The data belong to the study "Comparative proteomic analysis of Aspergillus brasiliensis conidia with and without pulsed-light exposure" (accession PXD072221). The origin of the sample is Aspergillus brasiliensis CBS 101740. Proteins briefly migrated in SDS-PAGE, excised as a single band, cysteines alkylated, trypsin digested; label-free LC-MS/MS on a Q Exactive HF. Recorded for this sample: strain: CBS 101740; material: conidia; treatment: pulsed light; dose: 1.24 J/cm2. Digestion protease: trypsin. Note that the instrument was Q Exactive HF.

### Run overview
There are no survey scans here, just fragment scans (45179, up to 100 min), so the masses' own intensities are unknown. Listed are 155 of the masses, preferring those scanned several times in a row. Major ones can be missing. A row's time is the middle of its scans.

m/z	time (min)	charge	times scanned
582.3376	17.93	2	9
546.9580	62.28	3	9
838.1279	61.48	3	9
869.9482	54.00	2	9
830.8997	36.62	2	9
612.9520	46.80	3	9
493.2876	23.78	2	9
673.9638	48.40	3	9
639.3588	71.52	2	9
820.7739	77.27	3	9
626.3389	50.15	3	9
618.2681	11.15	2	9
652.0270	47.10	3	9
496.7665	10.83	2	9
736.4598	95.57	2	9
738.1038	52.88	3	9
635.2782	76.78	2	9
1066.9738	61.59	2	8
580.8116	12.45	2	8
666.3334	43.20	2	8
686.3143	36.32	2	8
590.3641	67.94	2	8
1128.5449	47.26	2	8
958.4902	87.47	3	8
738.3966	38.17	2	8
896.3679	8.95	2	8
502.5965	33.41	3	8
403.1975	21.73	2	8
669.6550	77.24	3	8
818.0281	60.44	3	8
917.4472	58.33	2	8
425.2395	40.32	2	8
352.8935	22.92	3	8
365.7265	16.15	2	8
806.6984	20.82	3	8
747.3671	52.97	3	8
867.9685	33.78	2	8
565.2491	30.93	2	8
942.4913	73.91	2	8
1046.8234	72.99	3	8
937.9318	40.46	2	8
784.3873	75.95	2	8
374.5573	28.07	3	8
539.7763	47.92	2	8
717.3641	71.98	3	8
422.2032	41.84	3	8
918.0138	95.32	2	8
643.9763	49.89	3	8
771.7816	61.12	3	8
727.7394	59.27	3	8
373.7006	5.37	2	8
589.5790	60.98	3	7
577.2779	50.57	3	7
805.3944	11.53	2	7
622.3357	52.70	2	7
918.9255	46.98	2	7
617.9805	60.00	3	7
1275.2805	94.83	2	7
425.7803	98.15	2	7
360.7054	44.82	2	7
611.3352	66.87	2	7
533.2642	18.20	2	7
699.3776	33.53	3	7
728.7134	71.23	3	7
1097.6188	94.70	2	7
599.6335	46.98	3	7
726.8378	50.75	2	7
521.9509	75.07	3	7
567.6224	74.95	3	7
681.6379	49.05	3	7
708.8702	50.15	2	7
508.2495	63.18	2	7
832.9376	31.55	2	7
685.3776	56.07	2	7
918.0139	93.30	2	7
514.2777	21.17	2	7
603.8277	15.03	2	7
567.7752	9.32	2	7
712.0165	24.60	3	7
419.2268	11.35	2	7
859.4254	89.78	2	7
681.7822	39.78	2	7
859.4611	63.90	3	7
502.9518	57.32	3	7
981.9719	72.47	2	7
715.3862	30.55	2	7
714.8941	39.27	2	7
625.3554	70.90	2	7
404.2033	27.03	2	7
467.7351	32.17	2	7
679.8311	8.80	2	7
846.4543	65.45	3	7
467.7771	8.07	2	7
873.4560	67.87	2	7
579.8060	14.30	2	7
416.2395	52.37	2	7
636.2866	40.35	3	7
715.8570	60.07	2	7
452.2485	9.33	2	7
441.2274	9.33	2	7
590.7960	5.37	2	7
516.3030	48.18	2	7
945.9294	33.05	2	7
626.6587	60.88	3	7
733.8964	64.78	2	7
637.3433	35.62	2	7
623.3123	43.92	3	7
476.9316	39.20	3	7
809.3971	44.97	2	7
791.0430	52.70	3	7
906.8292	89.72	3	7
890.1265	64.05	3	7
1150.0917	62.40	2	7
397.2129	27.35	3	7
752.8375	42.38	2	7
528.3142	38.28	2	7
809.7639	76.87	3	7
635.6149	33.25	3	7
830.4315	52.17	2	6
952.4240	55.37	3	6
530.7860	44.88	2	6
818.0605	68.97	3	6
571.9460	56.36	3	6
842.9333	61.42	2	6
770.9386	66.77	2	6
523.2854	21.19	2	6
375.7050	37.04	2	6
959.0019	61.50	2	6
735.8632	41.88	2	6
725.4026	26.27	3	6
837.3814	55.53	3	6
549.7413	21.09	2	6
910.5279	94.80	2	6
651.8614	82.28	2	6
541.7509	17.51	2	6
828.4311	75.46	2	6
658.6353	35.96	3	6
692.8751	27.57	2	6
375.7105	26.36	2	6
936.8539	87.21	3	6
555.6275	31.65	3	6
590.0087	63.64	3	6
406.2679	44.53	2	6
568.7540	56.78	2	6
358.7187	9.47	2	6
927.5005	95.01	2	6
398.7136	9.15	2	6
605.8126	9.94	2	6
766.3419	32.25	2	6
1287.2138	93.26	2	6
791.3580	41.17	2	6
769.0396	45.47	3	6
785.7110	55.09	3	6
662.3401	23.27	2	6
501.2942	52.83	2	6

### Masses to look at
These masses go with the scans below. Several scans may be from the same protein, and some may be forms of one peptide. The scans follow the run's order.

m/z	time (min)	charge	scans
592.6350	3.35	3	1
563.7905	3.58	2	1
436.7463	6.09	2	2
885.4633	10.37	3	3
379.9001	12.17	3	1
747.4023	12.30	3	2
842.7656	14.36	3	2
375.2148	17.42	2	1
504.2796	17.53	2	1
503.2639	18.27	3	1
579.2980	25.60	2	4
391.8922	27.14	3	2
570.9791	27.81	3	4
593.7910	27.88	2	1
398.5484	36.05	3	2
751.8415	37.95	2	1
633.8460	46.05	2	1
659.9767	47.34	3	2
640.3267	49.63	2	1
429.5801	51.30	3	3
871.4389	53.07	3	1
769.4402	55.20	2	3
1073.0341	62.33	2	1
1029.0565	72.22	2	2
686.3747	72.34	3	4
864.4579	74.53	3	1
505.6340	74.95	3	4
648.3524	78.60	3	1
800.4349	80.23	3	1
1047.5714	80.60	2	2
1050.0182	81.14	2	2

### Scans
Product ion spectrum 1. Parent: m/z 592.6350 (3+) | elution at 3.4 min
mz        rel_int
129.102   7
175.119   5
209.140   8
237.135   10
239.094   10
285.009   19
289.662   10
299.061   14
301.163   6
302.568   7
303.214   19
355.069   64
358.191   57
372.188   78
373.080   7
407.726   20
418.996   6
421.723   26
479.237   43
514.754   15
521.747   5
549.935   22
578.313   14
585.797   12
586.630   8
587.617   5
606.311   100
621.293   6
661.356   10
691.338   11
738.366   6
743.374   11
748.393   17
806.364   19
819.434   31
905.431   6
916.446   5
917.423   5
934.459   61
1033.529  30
Identified fragments: 606.311 -> b6; 372.188 -> b7 2+; 934.459 -> y9; 479.237 -> b9 2+; 819.434 -> y8; 1033.529 -> y10; 421.723 -> b8 2+; 303.214 -> y2; 748.393 -> y7; 514.754 -> b10 2+; 578.313 -> a6; 585.797 -> y11 2+; 743.374 -> b7; 237.135 -> int HV; 661.356 -> y6; 586.630 -> precursor-H2O 3+; 209.140 -> int HV-CO; 129.102 -> y1-H2O; 301.163 -> b3; 738.366 -> y14 2+; 621.293 -> b13-H2O 2+; 917.423 -> y9-NH3; 916.446 -> y9-H2O
Rank 1: GSRPAHHVDASGSVDRK
Probability: 99%
Source protein: 40S ribosomal protein S19 (ASPBRDRAFT_129408, A0A1L9UFX8)

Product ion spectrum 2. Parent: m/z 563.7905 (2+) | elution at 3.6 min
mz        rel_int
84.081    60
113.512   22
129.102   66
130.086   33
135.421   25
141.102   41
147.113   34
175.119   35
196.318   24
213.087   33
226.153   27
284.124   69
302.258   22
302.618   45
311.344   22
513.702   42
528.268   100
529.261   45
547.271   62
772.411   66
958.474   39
Identified fragments: 528.268 -> y10 2+; 284.124 -> b3; 129.102 -> y1-H2O; 772.411 -> y7; 547.271 -> y5; 84.081 -> K-NH3 immonium; 529.261 -> y5-H2O; 141.102 -> a2; 958.474 -> y9; 147.113 -> y1; 130.086 -> y1-NH3; 213.087 -> int PD; 226.153 -> int PK
Rank 1: APDAPKPSSEK
Probability: 99%
Source protein: dihydrolipoyllysine-residue succinyltransferase (ASPBRDRAFT_114959, A0A1L9V3A7)

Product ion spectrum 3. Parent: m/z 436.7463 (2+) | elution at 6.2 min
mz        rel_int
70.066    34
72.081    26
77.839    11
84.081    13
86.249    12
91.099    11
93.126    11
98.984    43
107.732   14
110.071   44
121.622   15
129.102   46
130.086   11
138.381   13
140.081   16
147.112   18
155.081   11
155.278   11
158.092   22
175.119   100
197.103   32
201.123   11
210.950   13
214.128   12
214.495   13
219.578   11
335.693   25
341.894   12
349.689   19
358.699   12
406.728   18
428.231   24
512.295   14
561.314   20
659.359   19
Identified fragments: 175.119 -> y1; 110.071 -> H immonium; 197.103 -> b2-NH3; 72.081 -> V immonium; 428.231 -> precursor-NH3 2+; 158.092 -> y1-NH3; 561.314 -> b5; 349.689 -> b6 2+; 659.359 -> y5; 512.295 -> y4; 214.128 -> b2; 201.123 -> int TV
Rank 1: GRFTVHR
Probability: 55%
Source protein: 40S ribosomal protein S4 (ASPBRDRAFT_51000, A0A1L9V2R0), if the peptide is right

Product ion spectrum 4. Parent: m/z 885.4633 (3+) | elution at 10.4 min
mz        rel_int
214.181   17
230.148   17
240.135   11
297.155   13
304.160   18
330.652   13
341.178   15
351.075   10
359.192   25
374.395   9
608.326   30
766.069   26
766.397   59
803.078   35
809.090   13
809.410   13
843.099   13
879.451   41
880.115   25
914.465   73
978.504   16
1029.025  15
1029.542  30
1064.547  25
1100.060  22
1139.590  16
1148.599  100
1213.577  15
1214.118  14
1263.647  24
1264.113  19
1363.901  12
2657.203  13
Identified fragments: 1148.599 -> y22 2+; 914.465 -> y17 2+; 766.397 -> y22 3+ M+1; 879.451 -> precursor-H2O 3+; 608.326 -> y11 2+; 766.069 -> y22 3+; 1064.547 -> y20 2+; 359.192 -> b3; 1263.647 -> y24 2+; 1100.060 -> y21 2+; 304.160 -> y2; 230.148 -> b2; 978.504 -> y18 2+; 1139.590 -> y22-H2O 2+; 1029.025 -> y19 2+; 341.178 -> b3-H2O; 809.410 -> y15 2+; 240.135 -> int PAA
Rank 1: KTEPAATKPLASEDTKPSVGGREER
Probability: 90%
Source protein: dihydrolipoyllysine-residue succinyltransferase (ASPBRDRAFT_114959, A0A1L9V3A7)

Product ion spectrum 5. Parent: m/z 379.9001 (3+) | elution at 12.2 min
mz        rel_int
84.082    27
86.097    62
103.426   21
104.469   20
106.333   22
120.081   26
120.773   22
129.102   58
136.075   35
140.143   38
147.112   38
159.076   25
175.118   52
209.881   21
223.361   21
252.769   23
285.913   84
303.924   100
Identified fragments: none made
Rank 1: not identified

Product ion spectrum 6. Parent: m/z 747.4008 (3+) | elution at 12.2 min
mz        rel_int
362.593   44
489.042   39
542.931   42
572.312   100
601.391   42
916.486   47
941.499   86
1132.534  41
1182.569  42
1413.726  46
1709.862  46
Identified fragments: 572.312 -> y6; 941.499 -> y19 2+; 916.486 -> y9; 1413.726 -> y14
Rank 1: KTEPAATKPLASEDTKPSVGGR
Probability: 60%
Source protein: dihydrolipoyllysine-residue succinyltransferase (ASPBRDRAFT_114959, A0A1L9V3A7), if the peptide is right

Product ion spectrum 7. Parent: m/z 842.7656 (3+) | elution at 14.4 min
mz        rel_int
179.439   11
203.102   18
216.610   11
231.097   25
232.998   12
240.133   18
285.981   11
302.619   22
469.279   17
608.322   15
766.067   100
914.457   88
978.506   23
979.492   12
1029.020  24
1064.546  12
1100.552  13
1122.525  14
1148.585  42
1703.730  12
Compared with scan 4, the neutral mass is about 128.09 Da lighter. The peaks in common include that scan's y11 2+, y17 2+, y18 2+, y19 2+, y20 2+, y22 2+ and y22 3+. Shifted by that mass: scan 4's b3 to 231.097 (b2 here).
Identified fragments: 766.067 -> y22 3+; 914.457 -> y17 2+; 1148.585 -> y22 2+; 231.097 -> b2; 1029.020 -> y19 2+; 978.506 -> y18 2+; 240.133 -> int PAA; 203.102 -> a2; 608.322 -> y11 2+; 1064.546 -> y20 2+
Rank 1: TEPAATKPLASEDTKPSVGGREER
Probability: 90%
Source protein: dihydrolipoyllysine-residue succinyltransferase (ASPBRDRAFT_114959, A0A1L9V3A7)

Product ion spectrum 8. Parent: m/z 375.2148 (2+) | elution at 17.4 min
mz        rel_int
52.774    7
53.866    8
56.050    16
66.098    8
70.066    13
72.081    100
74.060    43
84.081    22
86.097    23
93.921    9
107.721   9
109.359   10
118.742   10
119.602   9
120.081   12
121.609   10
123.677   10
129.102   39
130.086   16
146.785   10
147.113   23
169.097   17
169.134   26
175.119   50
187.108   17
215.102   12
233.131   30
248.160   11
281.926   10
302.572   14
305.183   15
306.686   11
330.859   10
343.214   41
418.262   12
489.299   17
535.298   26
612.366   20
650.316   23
Identified fragments: 74.060 -> T immonium; 343.214 -> precursor-CH4SO 2+; 129.102 -> y1-H2O; 233.131 -> a2; 86.097 -> L/I immonium; 147.113 -> y1; 84.081 -> K-NH3 immonium; 489.299 -> y5; 130.086 -> y1-NH3; 305.183 -> y3; 418.262 -> y4; 248.160 -> y2
Rank 1: M(ox)LALGTK
Probability: 99%
Source protein: Plasma membrane ATPase (ASPBRDRAFT_131155, A0A1L9UCL1)

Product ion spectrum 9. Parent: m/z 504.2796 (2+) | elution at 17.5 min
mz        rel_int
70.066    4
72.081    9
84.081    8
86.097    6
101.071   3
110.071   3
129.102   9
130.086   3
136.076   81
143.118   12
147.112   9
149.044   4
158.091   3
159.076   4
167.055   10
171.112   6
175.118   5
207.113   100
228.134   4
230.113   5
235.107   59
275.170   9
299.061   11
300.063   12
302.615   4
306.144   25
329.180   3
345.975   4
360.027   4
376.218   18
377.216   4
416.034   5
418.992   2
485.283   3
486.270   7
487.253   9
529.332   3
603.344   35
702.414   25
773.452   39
Identified fragments: 207.113 -> a2; 136.076 -> Y immonium; 235.107 -> b2; 773.452 -> y8; 603.344 -> y6; 702.414 -> y7; 306.144 -> b3; 376.218 -> y4; 143.118 -> int AV-CO; 487.253 -> y5-NH3; 129.102 -> y1-H2O; 147.112 -> y1; 72.081 -> V immonium; 275.170 -> y3; 84.081 -> K-NH3 immonium; 486.270 -> b5-H2O; 171.112 -> int AV; 230.113 -> int QT; 159.076 -> int TG; 228.134 -> int VQ; 130.086 -> y1-NH3; 101.071 -> Q immonium; 329.180 -> int VQT
Rank 1: AYAVVQTGAK
Probability: 98%
Source protein: Plasma membrane ATPase (ASPBRDRAFT_131155, A0A1L9UCL1)

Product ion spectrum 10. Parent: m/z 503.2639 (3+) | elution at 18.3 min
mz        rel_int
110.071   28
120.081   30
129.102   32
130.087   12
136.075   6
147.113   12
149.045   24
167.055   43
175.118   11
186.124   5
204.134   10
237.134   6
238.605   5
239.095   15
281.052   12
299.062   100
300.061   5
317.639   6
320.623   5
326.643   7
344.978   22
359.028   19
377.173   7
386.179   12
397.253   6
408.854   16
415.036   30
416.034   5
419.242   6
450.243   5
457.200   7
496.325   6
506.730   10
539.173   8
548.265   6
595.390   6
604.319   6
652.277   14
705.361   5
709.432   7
Identified fragments: 129.102 -> y1-H2O; 120.081 -> F immonium; 110.071 -> H immonium; 652.277 -> b6; 147.113 -> y1; 130.087 -> y1-NH3; 506.730 -> b9 2+; 709.432 -> y6; 326.643 -> b6 2+; 457.200 -> b8 2+; 496.325 -> y4; 397.253 -> y3; 595.390 -> y5; 317.639 -> b6-H2O 2+; 450.243 -> int NVVH
Rank 1: ERHDGGFNVVHIK
Probability: 99%
Source protein: 40S ribosomal protein S4 (ASPBRDRAFT_51000, A0A1L9V2R0)

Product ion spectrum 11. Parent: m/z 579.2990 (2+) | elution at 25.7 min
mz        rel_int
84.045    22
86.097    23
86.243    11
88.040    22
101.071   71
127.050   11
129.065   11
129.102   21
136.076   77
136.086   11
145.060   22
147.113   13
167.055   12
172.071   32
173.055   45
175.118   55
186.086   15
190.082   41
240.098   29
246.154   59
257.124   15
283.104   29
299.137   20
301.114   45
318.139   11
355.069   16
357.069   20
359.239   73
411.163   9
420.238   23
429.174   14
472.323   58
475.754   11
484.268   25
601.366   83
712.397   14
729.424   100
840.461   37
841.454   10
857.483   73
Identified fragments: 729.424 -> y6; 601.366 -> y5; 857.483 -> y7; 359.239 -> y3; 101.071 -> Q immonium; 246.154 -> y2; 472.323 -> y4; 175.118 -> y1; 173.055 -> b2; 301.114 -> b3; 840.461 -> y7-NH3; 283.104 -> b3-H2O; 484.268 -> y8-H2O 2+; 86.097 -> L/I immonium; 420.238 -> y7-H2O 2+; 84.045 -> E-H2O immonium; 145.060 -> a2; 88.040 -> a1; 186.086 -> int GQ; 257.124 -> int QQ; 712.397 -> y6-NH3; 429.174 -> b4; 411.163 -> b4-H2O
Rank 1: DGQQQEILAR
Probability: 99%
Source protein: Plasma membrane ATPase (ASPBRDRAFT_131155, A0A1L9UCL1)

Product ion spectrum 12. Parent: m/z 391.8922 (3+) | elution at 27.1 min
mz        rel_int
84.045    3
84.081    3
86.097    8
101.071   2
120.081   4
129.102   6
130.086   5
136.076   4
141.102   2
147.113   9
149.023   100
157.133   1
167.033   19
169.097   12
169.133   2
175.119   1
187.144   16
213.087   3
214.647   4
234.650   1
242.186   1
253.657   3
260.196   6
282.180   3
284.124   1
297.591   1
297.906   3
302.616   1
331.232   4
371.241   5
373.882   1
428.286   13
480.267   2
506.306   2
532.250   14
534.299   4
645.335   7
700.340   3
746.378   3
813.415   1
Identified fragments: 187.144 -> a2; 532.250 -> int RYPD; 428.286 -> y4; 147.113 -> y1; 86.097 -> L/I immonium; 260.196 -> y2; 129.102 -> y1-H2O; 371.241 -> b3; 130.086 -> y1-NH3; 136.076 -> Y immonium; 214.647 -> y4 2+; 534.299 -> b4; 331.232 -> y3; 84.081 -> K-NH3 immonium; 282.180 -> int PAI; 746.378 -> b6; 506.306 -> a4; 480.267 -> y8 2+; 284.124 -> int DPA; 242.186 -> y2-H2O
Rank 1: TIRYPDPAIK
Probability: 99%
Source protein: 40S ribosomal protein S4 (ASPBRDRAFT_51000, A0A1L9V2R0)

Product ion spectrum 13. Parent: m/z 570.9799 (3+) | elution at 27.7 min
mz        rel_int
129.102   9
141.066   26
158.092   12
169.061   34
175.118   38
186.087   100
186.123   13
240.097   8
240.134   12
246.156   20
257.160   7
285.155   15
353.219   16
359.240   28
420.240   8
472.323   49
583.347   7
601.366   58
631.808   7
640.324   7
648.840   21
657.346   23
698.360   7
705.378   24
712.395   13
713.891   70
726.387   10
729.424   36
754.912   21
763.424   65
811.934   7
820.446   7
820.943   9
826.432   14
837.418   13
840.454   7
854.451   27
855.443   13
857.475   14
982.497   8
Against scan 11, the neutral mass is about 553.33 Da heavier. Recurring here: that scan's y1, y2, y3, y4, y5, y6 and y7. Shifted by that mass: that scan's b2 to 726.387 (b7 here), b3 to 854.451 (b8 here), b4 to 982.497 (b9 here).
Identified fragments: 186.087 -> b2; 713.891 -> y12 2+; 763.424 -> y13 2+; 601.366 -> y5; 472.323 -> y4; 175.118 -> y1; 729.424 -> y6; 169.061 -> b2-NH3; 359.240 -> y3; 854.451 -> b8; 705.378 -> y12-NH3 2+; 657.346 -> y11 2+; 754.912 -> y13-NH3 2+; 648.840 -> y11-NH3 2+; 246.156 -> y2; 285.155 -> b3; 857.475 -> y7; 837.418 -> b8-NH3; 712.395 -> y6-NH3; 158.092 -> a2; 726.387 -> b7; 820.943 -> y14 2+ M+1; 982.497 -> b9; 420.240 -> y7-H2O 2+; 257.160 -> a3; 820.446 -> y14 2+; 840.454 -> y7-NH3; 811.934 -> y14-NH3 2+
Rank 1: ANVIRDGQQQEILAR
Probability: 99%
Source protein: Plasma membrane ATPase (ASPBRDRAFT_131155, A0A1L9UCL1)

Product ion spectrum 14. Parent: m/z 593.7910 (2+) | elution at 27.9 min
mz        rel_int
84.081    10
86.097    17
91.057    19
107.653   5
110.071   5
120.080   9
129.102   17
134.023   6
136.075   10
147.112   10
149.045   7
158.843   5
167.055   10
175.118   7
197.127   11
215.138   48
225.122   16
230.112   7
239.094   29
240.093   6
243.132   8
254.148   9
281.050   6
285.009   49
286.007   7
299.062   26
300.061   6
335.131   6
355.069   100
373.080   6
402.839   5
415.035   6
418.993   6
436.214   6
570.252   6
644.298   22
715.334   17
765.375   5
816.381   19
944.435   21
Identified fragments: 215.138 -> a2; 644.298 -> y5; 944.435 -> y9; 816.381 -> y7; 86.097 -> L/I immonium; 715.334 -> y6; 129.102 -> y1-H2O; 225.122 -> b2-H2O; 136.075 -> Y immonium; 147.112 -> y1; 84.081 -> K-NH3 immonium; 243.132 -> b2; 230.112 -> int GAT; 335.131 -> int GYN; 570.252 -> y4-NH3
Rank 1: ELGATAGYNYK
Probability: 99%
Source protein: Enoyl reductase (ER) domain-containing protein (ASPBRDRAFT_71573, A0A1L9UUS3)

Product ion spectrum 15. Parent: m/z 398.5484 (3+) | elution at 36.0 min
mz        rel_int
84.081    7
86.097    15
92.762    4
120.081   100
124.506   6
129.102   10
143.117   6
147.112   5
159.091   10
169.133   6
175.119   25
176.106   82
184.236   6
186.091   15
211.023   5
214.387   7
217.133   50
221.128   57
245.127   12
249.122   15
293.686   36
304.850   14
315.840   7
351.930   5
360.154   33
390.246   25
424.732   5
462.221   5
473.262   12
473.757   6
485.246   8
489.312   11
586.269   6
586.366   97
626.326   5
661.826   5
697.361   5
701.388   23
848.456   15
Identified fragments: 120.081 -> F immonium; 586.366 -> y5; 221.128 -> a2; 217.133 -> int PF-CO; 293.686 -> y5 2+; 360.154 -> int PFD; 390.246 -> y3; 175.119 -> y1; 701.388 -> y6; 848.456 -> y7; 249.122 -> b2; 473.262 -> y8 2+; 245.127 -> int PF; 489.312 -> y4; 84.081 -> K-NH3 immonium; 315.840 -> y8 3+; 424.732 -> y7 2+
Rank 1: FTPFDPVSKR
Probability: 99%
Source protein: Plasma membrane ATPase (ASPBRDRAFT_131155, A0A1L9UCL1)

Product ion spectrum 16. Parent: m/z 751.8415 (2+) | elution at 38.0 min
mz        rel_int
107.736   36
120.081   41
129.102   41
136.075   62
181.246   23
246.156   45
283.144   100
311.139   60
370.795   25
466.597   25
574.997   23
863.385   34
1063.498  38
Identified fragments: 283.144 -> a2; 136.075 -> Y immonium; 311.139 -> b2; 246.156 -> y2; 120.081 -> F immonium; 1063.498 -> y10; 863.385 -> y8
Rank 1: YFESIEQSGTDAR
Probability: 90%
Source protein: Glucosamine-6-phosphate isomerase (ASPBRDRAFT_567393, A0A1L9UIN7)

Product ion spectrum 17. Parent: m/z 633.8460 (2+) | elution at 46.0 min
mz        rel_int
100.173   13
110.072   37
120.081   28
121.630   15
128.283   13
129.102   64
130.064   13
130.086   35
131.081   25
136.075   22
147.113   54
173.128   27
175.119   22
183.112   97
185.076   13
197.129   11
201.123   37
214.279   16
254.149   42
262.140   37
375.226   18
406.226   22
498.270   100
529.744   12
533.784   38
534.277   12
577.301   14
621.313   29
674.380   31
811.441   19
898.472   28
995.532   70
Identified fragments: 498.270 -> y8 2+; 183.112 -> b2-H2O; 995.532 -> y8; 129.102 -> y1-H2O; 147.113 -> y1; 254.149 -> b3-H2O; 533.784 -> y9 2+; 110.072 -> H immonium; 262.140 -> y2; 201.123 -> b2; 130.086 -> y1-NH3; 674.380 -> y5; 621.313 -> int PSHWL; 898.472 -> y7; 173.128 -> a2; 406.226 -> y6 2+; 811.441 -> y6; 375.226 -> y3; 577.301 -> y10 2+
Rank 1: LSAPSHWLLDK
Probability: 99%
Source protein: 40S ribosomal protein S4 (ASPBRDRAFT_51000, A0A1L9V2R0)

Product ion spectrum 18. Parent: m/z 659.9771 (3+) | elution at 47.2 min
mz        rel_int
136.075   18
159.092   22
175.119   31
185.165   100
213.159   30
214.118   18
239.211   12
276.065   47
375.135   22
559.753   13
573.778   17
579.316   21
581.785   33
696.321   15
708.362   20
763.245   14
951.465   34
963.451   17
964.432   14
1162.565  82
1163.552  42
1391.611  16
Identified fragments: 185.165 -> a2; 1162.565 -> y9; 276.065 -> int C(cam)D; 951.465 -> y7; 581.785 -> y9 2+; 175.119 -> y1; 213.159 -> b2; 159.092 -> W immonium; 579.316 -> y4; 708.362 -> y5; 214.118 -> int VN; 1391.611 -> y11; 696.321 -> y11 2+
Rank 1: VIC(cam)DVNDPNGWEEFKR
Probability: 90%
Source protein: Plasma membrane ATPase (ASPBRDRAFT_131155, A0A1L9UCL1)

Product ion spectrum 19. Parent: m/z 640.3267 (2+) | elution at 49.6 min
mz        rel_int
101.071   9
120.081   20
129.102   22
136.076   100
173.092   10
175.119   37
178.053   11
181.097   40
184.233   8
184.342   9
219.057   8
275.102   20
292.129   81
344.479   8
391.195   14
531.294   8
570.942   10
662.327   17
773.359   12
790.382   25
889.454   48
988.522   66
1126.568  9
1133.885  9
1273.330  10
Identified fragments: 136.076 -> Y immonium; 292.129 -> b2; 988.522 -> y8; 889.454 -> y7; 175.119 -> y1; 790.382 -> y6; 275.102 -> b2-NH3; 662.327 -> y5; 391.195 -> b3; 773.359 -> y6-NH3; 101.071 -> Q immonium
Rank 1: YQVVQMLQDR
Probability: 99%
Source protein: Plasma membrane ATPase (ASPBRDRAFT_131155, A0A1L9UCL1)

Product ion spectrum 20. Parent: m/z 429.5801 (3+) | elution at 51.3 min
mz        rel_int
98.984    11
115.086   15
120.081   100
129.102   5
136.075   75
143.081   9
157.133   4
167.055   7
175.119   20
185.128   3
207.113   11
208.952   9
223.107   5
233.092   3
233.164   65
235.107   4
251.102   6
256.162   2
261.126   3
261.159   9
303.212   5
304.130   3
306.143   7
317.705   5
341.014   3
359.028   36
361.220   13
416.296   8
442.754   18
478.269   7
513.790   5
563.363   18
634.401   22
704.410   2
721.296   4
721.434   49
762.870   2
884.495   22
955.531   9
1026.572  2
Identified fragments: 120.081 -> F immonium; 136.075 -> Y immonium; 233.164 -> a2; 721.434 -> y6; 884.495 -> y7; 634.401 -> y5; 175.119 -> y1; 442.754 -> y7 2+; 563.363 -> y4; 115.086 -> int AA-CO; 361.220 -> y6 2+; 207.113 -> int AY-CO; 955.531 -> y8; 143.081 -> int AA; 261.159 -> b2; 416.296 -> y3; 478.269 -> y8 2+; 306.143 -> int AAY; 251.102 -> int YS; 223.107 -> int YS-CO; 317.705 -> y5 2+; 513.790 -> y9 2+; 303.212 -> y2; 235.107 -> int AY; 157.133 -> int IA-CO; 185.128 -> int IA; 233.092 -> int YS-H2O; 256.162 -> int IAA; 1026.572 -> y9; 704.410 -> y6-NH3
Rank 1: FIAAYSAFLKR
Probability: 99%
Source protein: 40S ribosomal protein S19 (ASPBRDRAFT_129408, A0A1L9UFX8)

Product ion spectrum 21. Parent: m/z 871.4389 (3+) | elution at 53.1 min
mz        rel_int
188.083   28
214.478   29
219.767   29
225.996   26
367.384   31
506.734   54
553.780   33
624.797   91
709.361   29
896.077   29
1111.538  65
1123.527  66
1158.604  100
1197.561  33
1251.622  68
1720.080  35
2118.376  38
Identified fragments: 624.797 -> b11 2+; 1251.622 -> y11; 1123.527 -> y10; 1111.538 -> b10; 506.734 -> b9 2+; 709.361 -> y6
Rank 1: ERHDGGFNVVHIKDAIDNTFATR
Probability: 90%
Source protein: 40S ribosomal protein S4 (ASPBRDRAFT_51000, A0A1L9V2R0)

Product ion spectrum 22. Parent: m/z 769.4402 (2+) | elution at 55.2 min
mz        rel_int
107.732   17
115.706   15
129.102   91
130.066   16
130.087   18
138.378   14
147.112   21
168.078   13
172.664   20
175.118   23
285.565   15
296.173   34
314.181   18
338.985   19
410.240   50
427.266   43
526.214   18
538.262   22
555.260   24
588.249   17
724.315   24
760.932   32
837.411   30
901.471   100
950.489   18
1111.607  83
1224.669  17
Identified fragments: 901.471 -> y8; 129.102 -> y1-H2O; 1111.607 -> y10; 410.240 -> b4-NH3; 427.266 -> b4; 296.173 -> b3-H2O; 760.932 -> precursor-NH3 2+; 147.112 -> y1; 130.087 -> y1-NH3; 314.181 -> b3; 168.078 -> b2-H2O
Rank 1: QGKLPIPGWVDTVK
Probability: 90%
Source protein: 40S ribosomal protein S19 (ASPBRDRAFT_129408, A0A1L9UFX8)

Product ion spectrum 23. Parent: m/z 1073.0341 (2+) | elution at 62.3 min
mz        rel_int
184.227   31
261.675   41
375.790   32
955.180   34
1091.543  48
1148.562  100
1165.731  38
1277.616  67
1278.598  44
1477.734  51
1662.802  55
Identified fragments: 1148.562 -> y11; 1277.616 -> y12; 1662.802 -> y16; 1477.734 -> y14; 1091.543 -> y10
Rank 1: DVPAVNASIEGPNGGDTIVYR via the M+1 peak
Probability: 90%
Source protein: dihydrolipoyllysine-residue succinyltransferase (ASPBRDRAFT_114959, A0A1L9V3A7)

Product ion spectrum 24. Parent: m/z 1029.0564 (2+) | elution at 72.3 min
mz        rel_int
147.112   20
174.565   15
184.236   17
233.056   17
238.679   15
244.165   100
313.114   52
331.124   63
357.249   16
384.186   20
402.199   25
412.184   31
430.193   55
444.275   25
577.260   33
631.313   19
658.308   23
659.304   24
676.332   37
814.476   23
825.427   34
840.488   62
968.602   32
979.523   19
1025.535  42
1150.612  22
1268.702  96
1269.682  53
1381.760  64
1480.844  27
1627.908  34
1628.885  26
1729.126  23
Identified fragments: 244.165 -> y2; 1268.702 -> y11; 1381.760 -> y12; 331.124 -> b3; 840.488 -> y7; 430.193 -> b4; 313.114 -> b3-H2O; 676.332 -> b6; 1627.908 -> y14; 577.260 -> b5; 968.602 -> y8; 412.184 -> b4-H2O; 1480.844 -> y13; 402.199 -> a4; 444.275 -> y4; 659.304 -> b6-NH3; 658.308 -> b6-H2O; 814.476 -> y14 2+; 147.112 -> y1; 357.249 -> y3
Rank 1: ESNVFVIGQDKPWISLPK
Probability: 99%
Source protein: 40S ribosomal protein S4 (ASPBRDRAFT_51000, A0A1L9V2R0)

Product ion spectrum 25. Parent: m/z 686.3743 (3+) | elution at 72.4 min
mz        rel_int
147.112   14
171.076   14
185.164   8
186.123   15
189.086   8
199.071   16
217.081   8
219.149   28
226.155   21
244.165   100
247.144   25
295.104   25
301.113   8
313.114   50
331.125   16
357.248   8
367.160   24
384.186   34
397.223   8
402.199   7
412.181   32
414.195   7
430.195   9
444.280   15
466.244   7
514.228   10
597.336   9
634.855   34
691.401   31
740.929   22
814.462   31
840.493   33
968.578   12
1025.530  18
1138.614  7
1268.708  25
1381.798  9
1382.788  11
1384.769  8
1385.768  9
The same neutral mass as scan 24, in a different charge state and at about the same time. The peaks in common include scan 24's b4, y1, y2, y3, y4, y7, y11 and y14 2+.
Identified fragments: 244.165 -> y2; 313.114 -> b3-H2O; 634.855 -> y11 2+; 840.493 -> y7; 412.181 -> b4-H2O; 691.401 -> y12 2+; 814.462 -> y14 2+; 219.149 -> int VF-CO; 1268.708 -> y11; 247.144 -> int VF; 740.929 -> y13 2+; 226.155 -> y2-H2O; 331.125 -> b3; 199.071 -> b2-H2O; 444.280 -> y4; 147.112 -> y1; 968.578 -> y8; 1381.798 -> y12; 430.195 -> b4; 597.336 -> y10-H2O 2+; 357.248 -> y3; 301.113 -> int GQD; 217.081 -> b2; 397.223 -> int PWI; 189.086 -> a2; 414.195 -> int IGQD; 402.199 -> a4
Rank 1: ESNVFVIGQDKPWISLPK
Probability: 99%
Source protein: 40S ribosomal protein S4 (ASPBRDRAFT_51000, A0A1L9V2R0)

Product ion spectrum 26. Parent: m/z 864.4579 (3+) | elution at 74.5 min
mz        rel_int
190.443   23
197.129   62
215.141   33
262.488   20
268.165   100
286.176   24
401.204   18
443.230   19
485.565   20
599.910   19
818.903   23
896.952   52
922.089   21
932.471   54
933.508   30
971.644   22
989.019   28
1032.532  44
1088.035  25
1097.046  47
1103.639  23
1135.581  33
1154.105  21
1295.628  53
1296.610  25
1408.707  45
Identified fragments: 268.165 -> b3-H2O; 197.129 -> b2-H2O; 932.471 -> y18 2+; 1295.628 -> y12; 896.952 -> y17 2+; 1097.046 -> y21 2+; 1408.707 -> y13; 1032.532 -> y20 2+; 1135.581 -> y11; 215.141 -> b2; 989.019 -> y19 2+; 1088.035 -> y21-H2O 2+; 286.176 -> b3; 818.903 -> y15 2+; 401.204 -> int AIES
Rank 1: LTAIESLAGVDILC(cam)SDKTGTLTANK
Probability: 90%
Source protein: Plasma membrane ATPase (ASPBRDRAFT_131155, A0A1L9UCL1)

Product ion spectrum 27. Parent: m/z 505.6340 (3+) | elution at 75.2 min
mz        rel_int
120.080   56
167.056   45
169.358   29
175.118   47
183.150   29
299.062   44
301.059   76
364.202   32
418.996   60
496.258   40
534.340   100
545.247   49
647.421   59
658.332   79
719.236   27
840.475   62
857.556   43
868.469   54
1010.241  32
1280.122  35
Identified fragments: 534.340 -> y4; 658.332 -> b5; 840.475 -> a7; 647.421 -> y5; 120.080 -> F immonium; 868.469 -> b7; 545.247 -> b4; 175.118 -> y1; 857.556 -> y7
Rank 1: LRDC(cam)LPLIVFIR
Probability: 90%
Source protein: 40S ribosomal protein S4 (ASPBRDRAFT_51000, A0A1L9V2R0)

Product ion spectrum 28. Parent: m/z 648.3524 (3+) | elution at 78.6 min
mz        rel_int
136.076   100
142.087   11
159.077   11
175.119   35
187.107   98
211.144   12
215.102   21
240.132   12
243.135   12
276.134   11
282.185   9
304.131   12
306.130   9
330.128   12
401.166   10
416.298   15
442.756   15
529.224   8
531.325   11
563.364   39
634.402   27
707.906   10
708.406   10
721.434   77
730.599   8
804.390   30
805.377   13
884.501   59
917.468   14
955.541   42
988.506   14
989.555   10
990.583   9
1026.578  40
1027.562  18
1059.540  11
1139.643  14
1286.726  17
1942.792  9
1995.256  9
Against scan 20, this peptide measures about 656.32 Da heavier. Recurring here: scan 20's y3, y4, y5, y6, y7, y7 2+, y8 and y9. Shifted by that mass: that scan's b2 to 917.468 (b8 here).
Identified fragments: 136.076 -> Y immonium; 187.107 -> a2; 721.434 -> y6; 884.501 -> y7; 955.541 -> y8; 1026.578 -> y9; 563.364 -> y4; 175.119 -> y1; 804.390 -> b7; 634.402 -> y5; 215.102 -> b2; 1286.726 -> y11; 416.298 -> y3; 442.756 -> y7 2+; 917.468 -> b8; 1139.643 -> y10; 988.506 -> b9; 330.128 -> b3; 1059.540 -> b10; 159.077 -> int SA; 708.406 -> y12 2+ M+1; 401.166 -> b4; 707.906 -> y12 2+; 282.185 -> y4 2+; 529.224 -> b5
Rank 1: DVDAQKFIAAYSAFLKR
Probability: 99%
Source protein: 40S ribosomal protein S19 (ASPBRDRAFT_129408, A0A1L9UFX8)

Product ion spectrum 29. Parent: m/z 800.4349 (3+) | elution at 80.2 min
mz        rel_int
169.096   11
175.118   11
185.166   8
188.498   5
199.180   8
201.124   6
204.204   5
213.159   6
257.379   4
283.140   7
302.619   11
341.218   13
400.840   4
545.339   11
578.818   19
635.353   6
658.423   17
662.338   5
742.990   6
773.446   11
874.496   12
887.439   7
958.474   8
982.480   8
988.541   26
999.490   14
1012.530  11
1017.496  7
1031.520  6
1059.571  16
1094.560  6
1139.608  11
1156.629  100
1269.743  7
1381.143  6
Identified fragments: 1156.629 -> y11; 988.541 -> y9; 578.818 -> y11 2+; 658.423 -> y6; 1059.571 -> y10; 999.490 -> b10-H2O; 341.218 -> b3; 874.496 -> y8; 169.096 -> int PA; 1139.608 -> y11-NH3; 175.118 -> y1; 545.339 -> y5; 773.446 -> y7; 185.166 -> a2; 1017.496 -> b10; 283.140 -> int PAN; 201.124 -> int SI; 213.159 -> b2
Rank 1: IVQLGQM(ox)SGSILPANTDISGILR
Probability: 99%
Source protein: Enoyl reductase (ER) domain-containing protein (ASPBRDRAFT_71573, A0A1L9UUS3)

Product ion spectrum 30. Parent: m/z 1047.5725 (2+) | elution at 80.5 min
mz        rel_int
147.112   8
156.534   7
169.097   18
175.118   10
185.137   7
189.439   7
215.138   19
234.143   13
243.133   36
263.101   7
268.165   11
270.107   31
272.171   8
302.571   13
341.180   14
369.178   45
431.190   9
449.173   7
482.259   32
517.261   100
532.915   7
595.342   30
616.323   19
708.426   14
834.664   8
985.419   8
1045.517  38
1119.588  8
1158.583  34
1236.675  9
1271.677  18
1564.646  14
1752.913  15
Identified fragments: 517.261 -> y5; 369.178 -> int VPGD; 1045.517 -> y11; 243.133 -> b2; 1158.583 -> y12; 482.259 -> int PGDVI; 270.107 -> int PGD; 595.342 -> int PGDVII; 215.138 -> a2; 616.323 -> y6; 1271.677 -> y13; 169.097 -> int PA; 1752.913 -> y18; 234.143 -> y2; 268.165 -> int VPA; 147.112 -> y1
Rank 1: ELVPGDVIIIGEGSVVPADSK
Probability: 90%
Source protein: Plasma membrane ATPase (ASPBRDRAFT_131155, A0A1L9UCL1)

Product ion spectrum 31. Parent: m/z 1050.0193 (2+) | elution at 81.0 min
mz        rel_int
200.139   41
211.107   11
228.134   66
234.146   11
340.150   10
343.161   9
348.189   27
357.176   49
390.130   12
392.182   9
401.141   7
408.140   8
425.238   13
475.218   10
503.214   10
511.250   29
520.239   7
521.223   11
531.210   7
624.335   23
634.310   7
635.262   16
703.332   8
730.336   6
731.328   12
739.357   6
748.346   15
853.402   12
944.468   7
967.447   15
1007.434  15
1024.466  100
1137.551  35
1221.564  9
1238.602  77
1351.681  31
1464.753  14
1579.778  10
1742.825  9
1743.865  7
Identified fragments: 967.447 -> b20-H2O 2+; 1464.753 -> b15; 234.146 -> y2; 703.332 -> y7-H2O; 1743.865 -> y17; 634.310 -> y6
Rank 1: APDAPKPSSEKATPSEPSSSK via the M+1 peak
Probability: 15%
Other candidates: GSSTTESRSGLVQDRYSLR 10%
The fragments do not clearly separate these candidates.
Source protein: dihydrolipoyllysine-residue succinyltransferase (ASPBRDRAFT_114959, A0A1L9V3A7), if the peptide is right

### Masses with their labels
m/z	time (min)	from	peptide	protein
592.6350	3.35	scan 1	GSRPAHHVDASGSVDRK	40S ribosomal protein S19 (A0A1L9UFX8)
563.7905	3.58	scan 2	APDAPKPSSEK	dihydrolipoyllysine-residue succinyltransferase (A0A1L9V3A7)
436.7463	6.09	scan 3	GRFTVHR (uncertain)	40S ribosomal protein S4 (A0A1L9V2R0), if the peptide is right
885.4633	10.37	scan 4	KTEPAATKPLASEDTKPSVGGREER	dihydrolipoyllysine-residue succinyltransferase (A0A1L9V3A7)
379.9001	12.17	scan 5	no label	-
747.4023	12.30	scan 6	KTEPAATKPLASEDTKPSVGGR (uncertain)	dihydrolipoyllysine-residue succinyltransferase (A0A1L9V3A7), if the peptide is right
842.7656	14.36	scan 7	TEPAATKPLASEDTKPSVGGREER	dihydrolipoyllysine-residue succinyltransferase (A0A1L9V3A7)
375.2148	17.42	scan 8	M(ox)LALGTK	Plasma membrane ATPase (A0A1L9UCL1)
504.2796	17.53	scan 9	AYAVVQTGAK	Plasma membrane ATPase (A0A1L9UCL1)
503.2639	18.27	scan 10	ERHDGGFNVVHIK	40S ribosomal protein S4 (A0A1L9V2R0)
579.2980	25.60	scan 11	DGQQQEILAR	Plasma membrane ATPase (A0A1L9UCL1)
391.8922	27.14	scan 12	TIRYPDPAIK	40S ribosomal protein S4 (A0A1L9V2R0)
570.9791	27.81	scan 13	ANVIRDGQQQEILAR	Plasma membrane ATPase (A0A1L9UCL1)
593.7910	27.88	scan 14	ELGATAGYNYK	Enoyl reductase (ER) domain-containing protein (A0A1L9UUS3)
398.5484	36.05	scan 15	FTPFDPVSKR	Plasma membrane ATPase (A0A1L9UCL1)
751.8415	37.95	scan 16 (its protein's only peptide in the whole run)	YFESIEQSGTDAR	Glucosamine-6-phosphate isomerase (A0A1L9UIN7) (rests on one peptide)
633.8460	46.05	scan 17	LSAPSHWLLDK	40S ribosomal protein S4 (A0A1L9V2R0)
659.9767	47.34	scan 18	VIC(cam)DVNDPNGWEEFKR	Plasma membrane ATPase (A0A1L9UCL1)
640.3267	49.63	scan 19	YQVVQMLQDR	Plasma membrane ATPase (A0A1L9UCL1)
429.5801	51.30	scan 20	FIAAYSAFLKR	40S ribosomal protein S19 (A0A1L9UFX8)
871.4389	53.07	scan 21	ERHDGGFNVVHIKDAIDNTFATR	40S ribosomal protein S4 (A0A1L9V2R0)
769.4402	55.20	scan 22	QGKLPIPGWVDTVK	40S ribosomal protein S19 (A0A1L9UFX8)
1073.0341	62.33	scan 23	DVPAVNASIEGPNGGDTIVYR via the M+1 peak	dihydrolipoyllysine-residue succinyltransferase (A0A1L9V3A7)
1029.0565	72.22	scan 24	ESNVFVIGQDKPWISLPK	40S ribosomal protein S4 (A0A1L9V2R0)
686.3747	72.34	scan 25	ESNVFVIGQDKPWISLPK	40S ribosomal protein S4 (A0A1L9V2R0)
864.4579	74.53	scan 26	LTAIESLAGVDILC(cam)SDKTGTLTANK	Plasma membrane ATPase (A0A1L9UCL1)
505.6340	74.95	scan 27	LRDC(cam)LPLIVFIR	40S ribosomal protein S4 (A0A1L9V2R0)
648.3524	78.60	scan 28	DVDAQKFIAAYSAFLKR	40S ribosomal protein S19 (A0A1L9UFX8)
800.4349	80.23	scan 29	IVQLGQM(ox)SGSILPANTDISGILR	Enoyl reductase (ER) domain-containing protein (A0A1L9UUS3)
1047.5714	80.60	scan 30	ELVPGDVIIIGEGSVVPADSK	Plasma membrane ATPase (A0A1L9UCL1)
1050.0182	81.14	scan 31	APDAPKPSSEKATPSEPSSSK via the M+1 peak (only a guess)	dihydrolipoyllysine-residue succinyltransferase (A0A1L9V3A7), if the peptide is right

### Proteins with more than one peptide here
- Scans 1, 20, 22 and 28: 4 peptides of 40S ribosomal protein S19 (ASPBRDRAFT_129408, A0A1L9UFX8). These scans cover residues 8-38 and 86-102 of its 147 residues.
- Scans 2, 4, 7 and 23: 4 peptides of dihydrolipoyllysine-residue succinyltransferase (ASPBRDRAFT_114959, A0A1L9V3A7). These scans cover residues 190-200, 211-235 and 306-326 of its 466 residues. Scans 6 and 31 may belong here too.
- Scans 8, 9, 11, 13, 15, 18, 19, 26 and 30: 9 peptides of Plasma membrane ATPase (ASPBRDRAFT_131155, A0A1L9UCL1). These scans cover residues 202-253, 330-339, 441-465, 527-536, 645-651 and 687-696 of its 1016 residues.
- Scans 10, 12, 17, 21, 24, 25 and 27: 6 peptides of 40S ribosomal protein S4 (ASPBRDRAFT_51000, A0A1L9V2R0). These scans cover residues 12-22, 38-49, 146-155 and 199-239 of its 258 residues. Scan 3 may belong here too.
- Scans 14 and 29: 2 peptides of Enoyl reductase (ER) domain-containing protein (ASPBRDRAFT_71573, A0A1L9UUS3). These scans cover residues 190-200 and 242-264 of its 336 residues.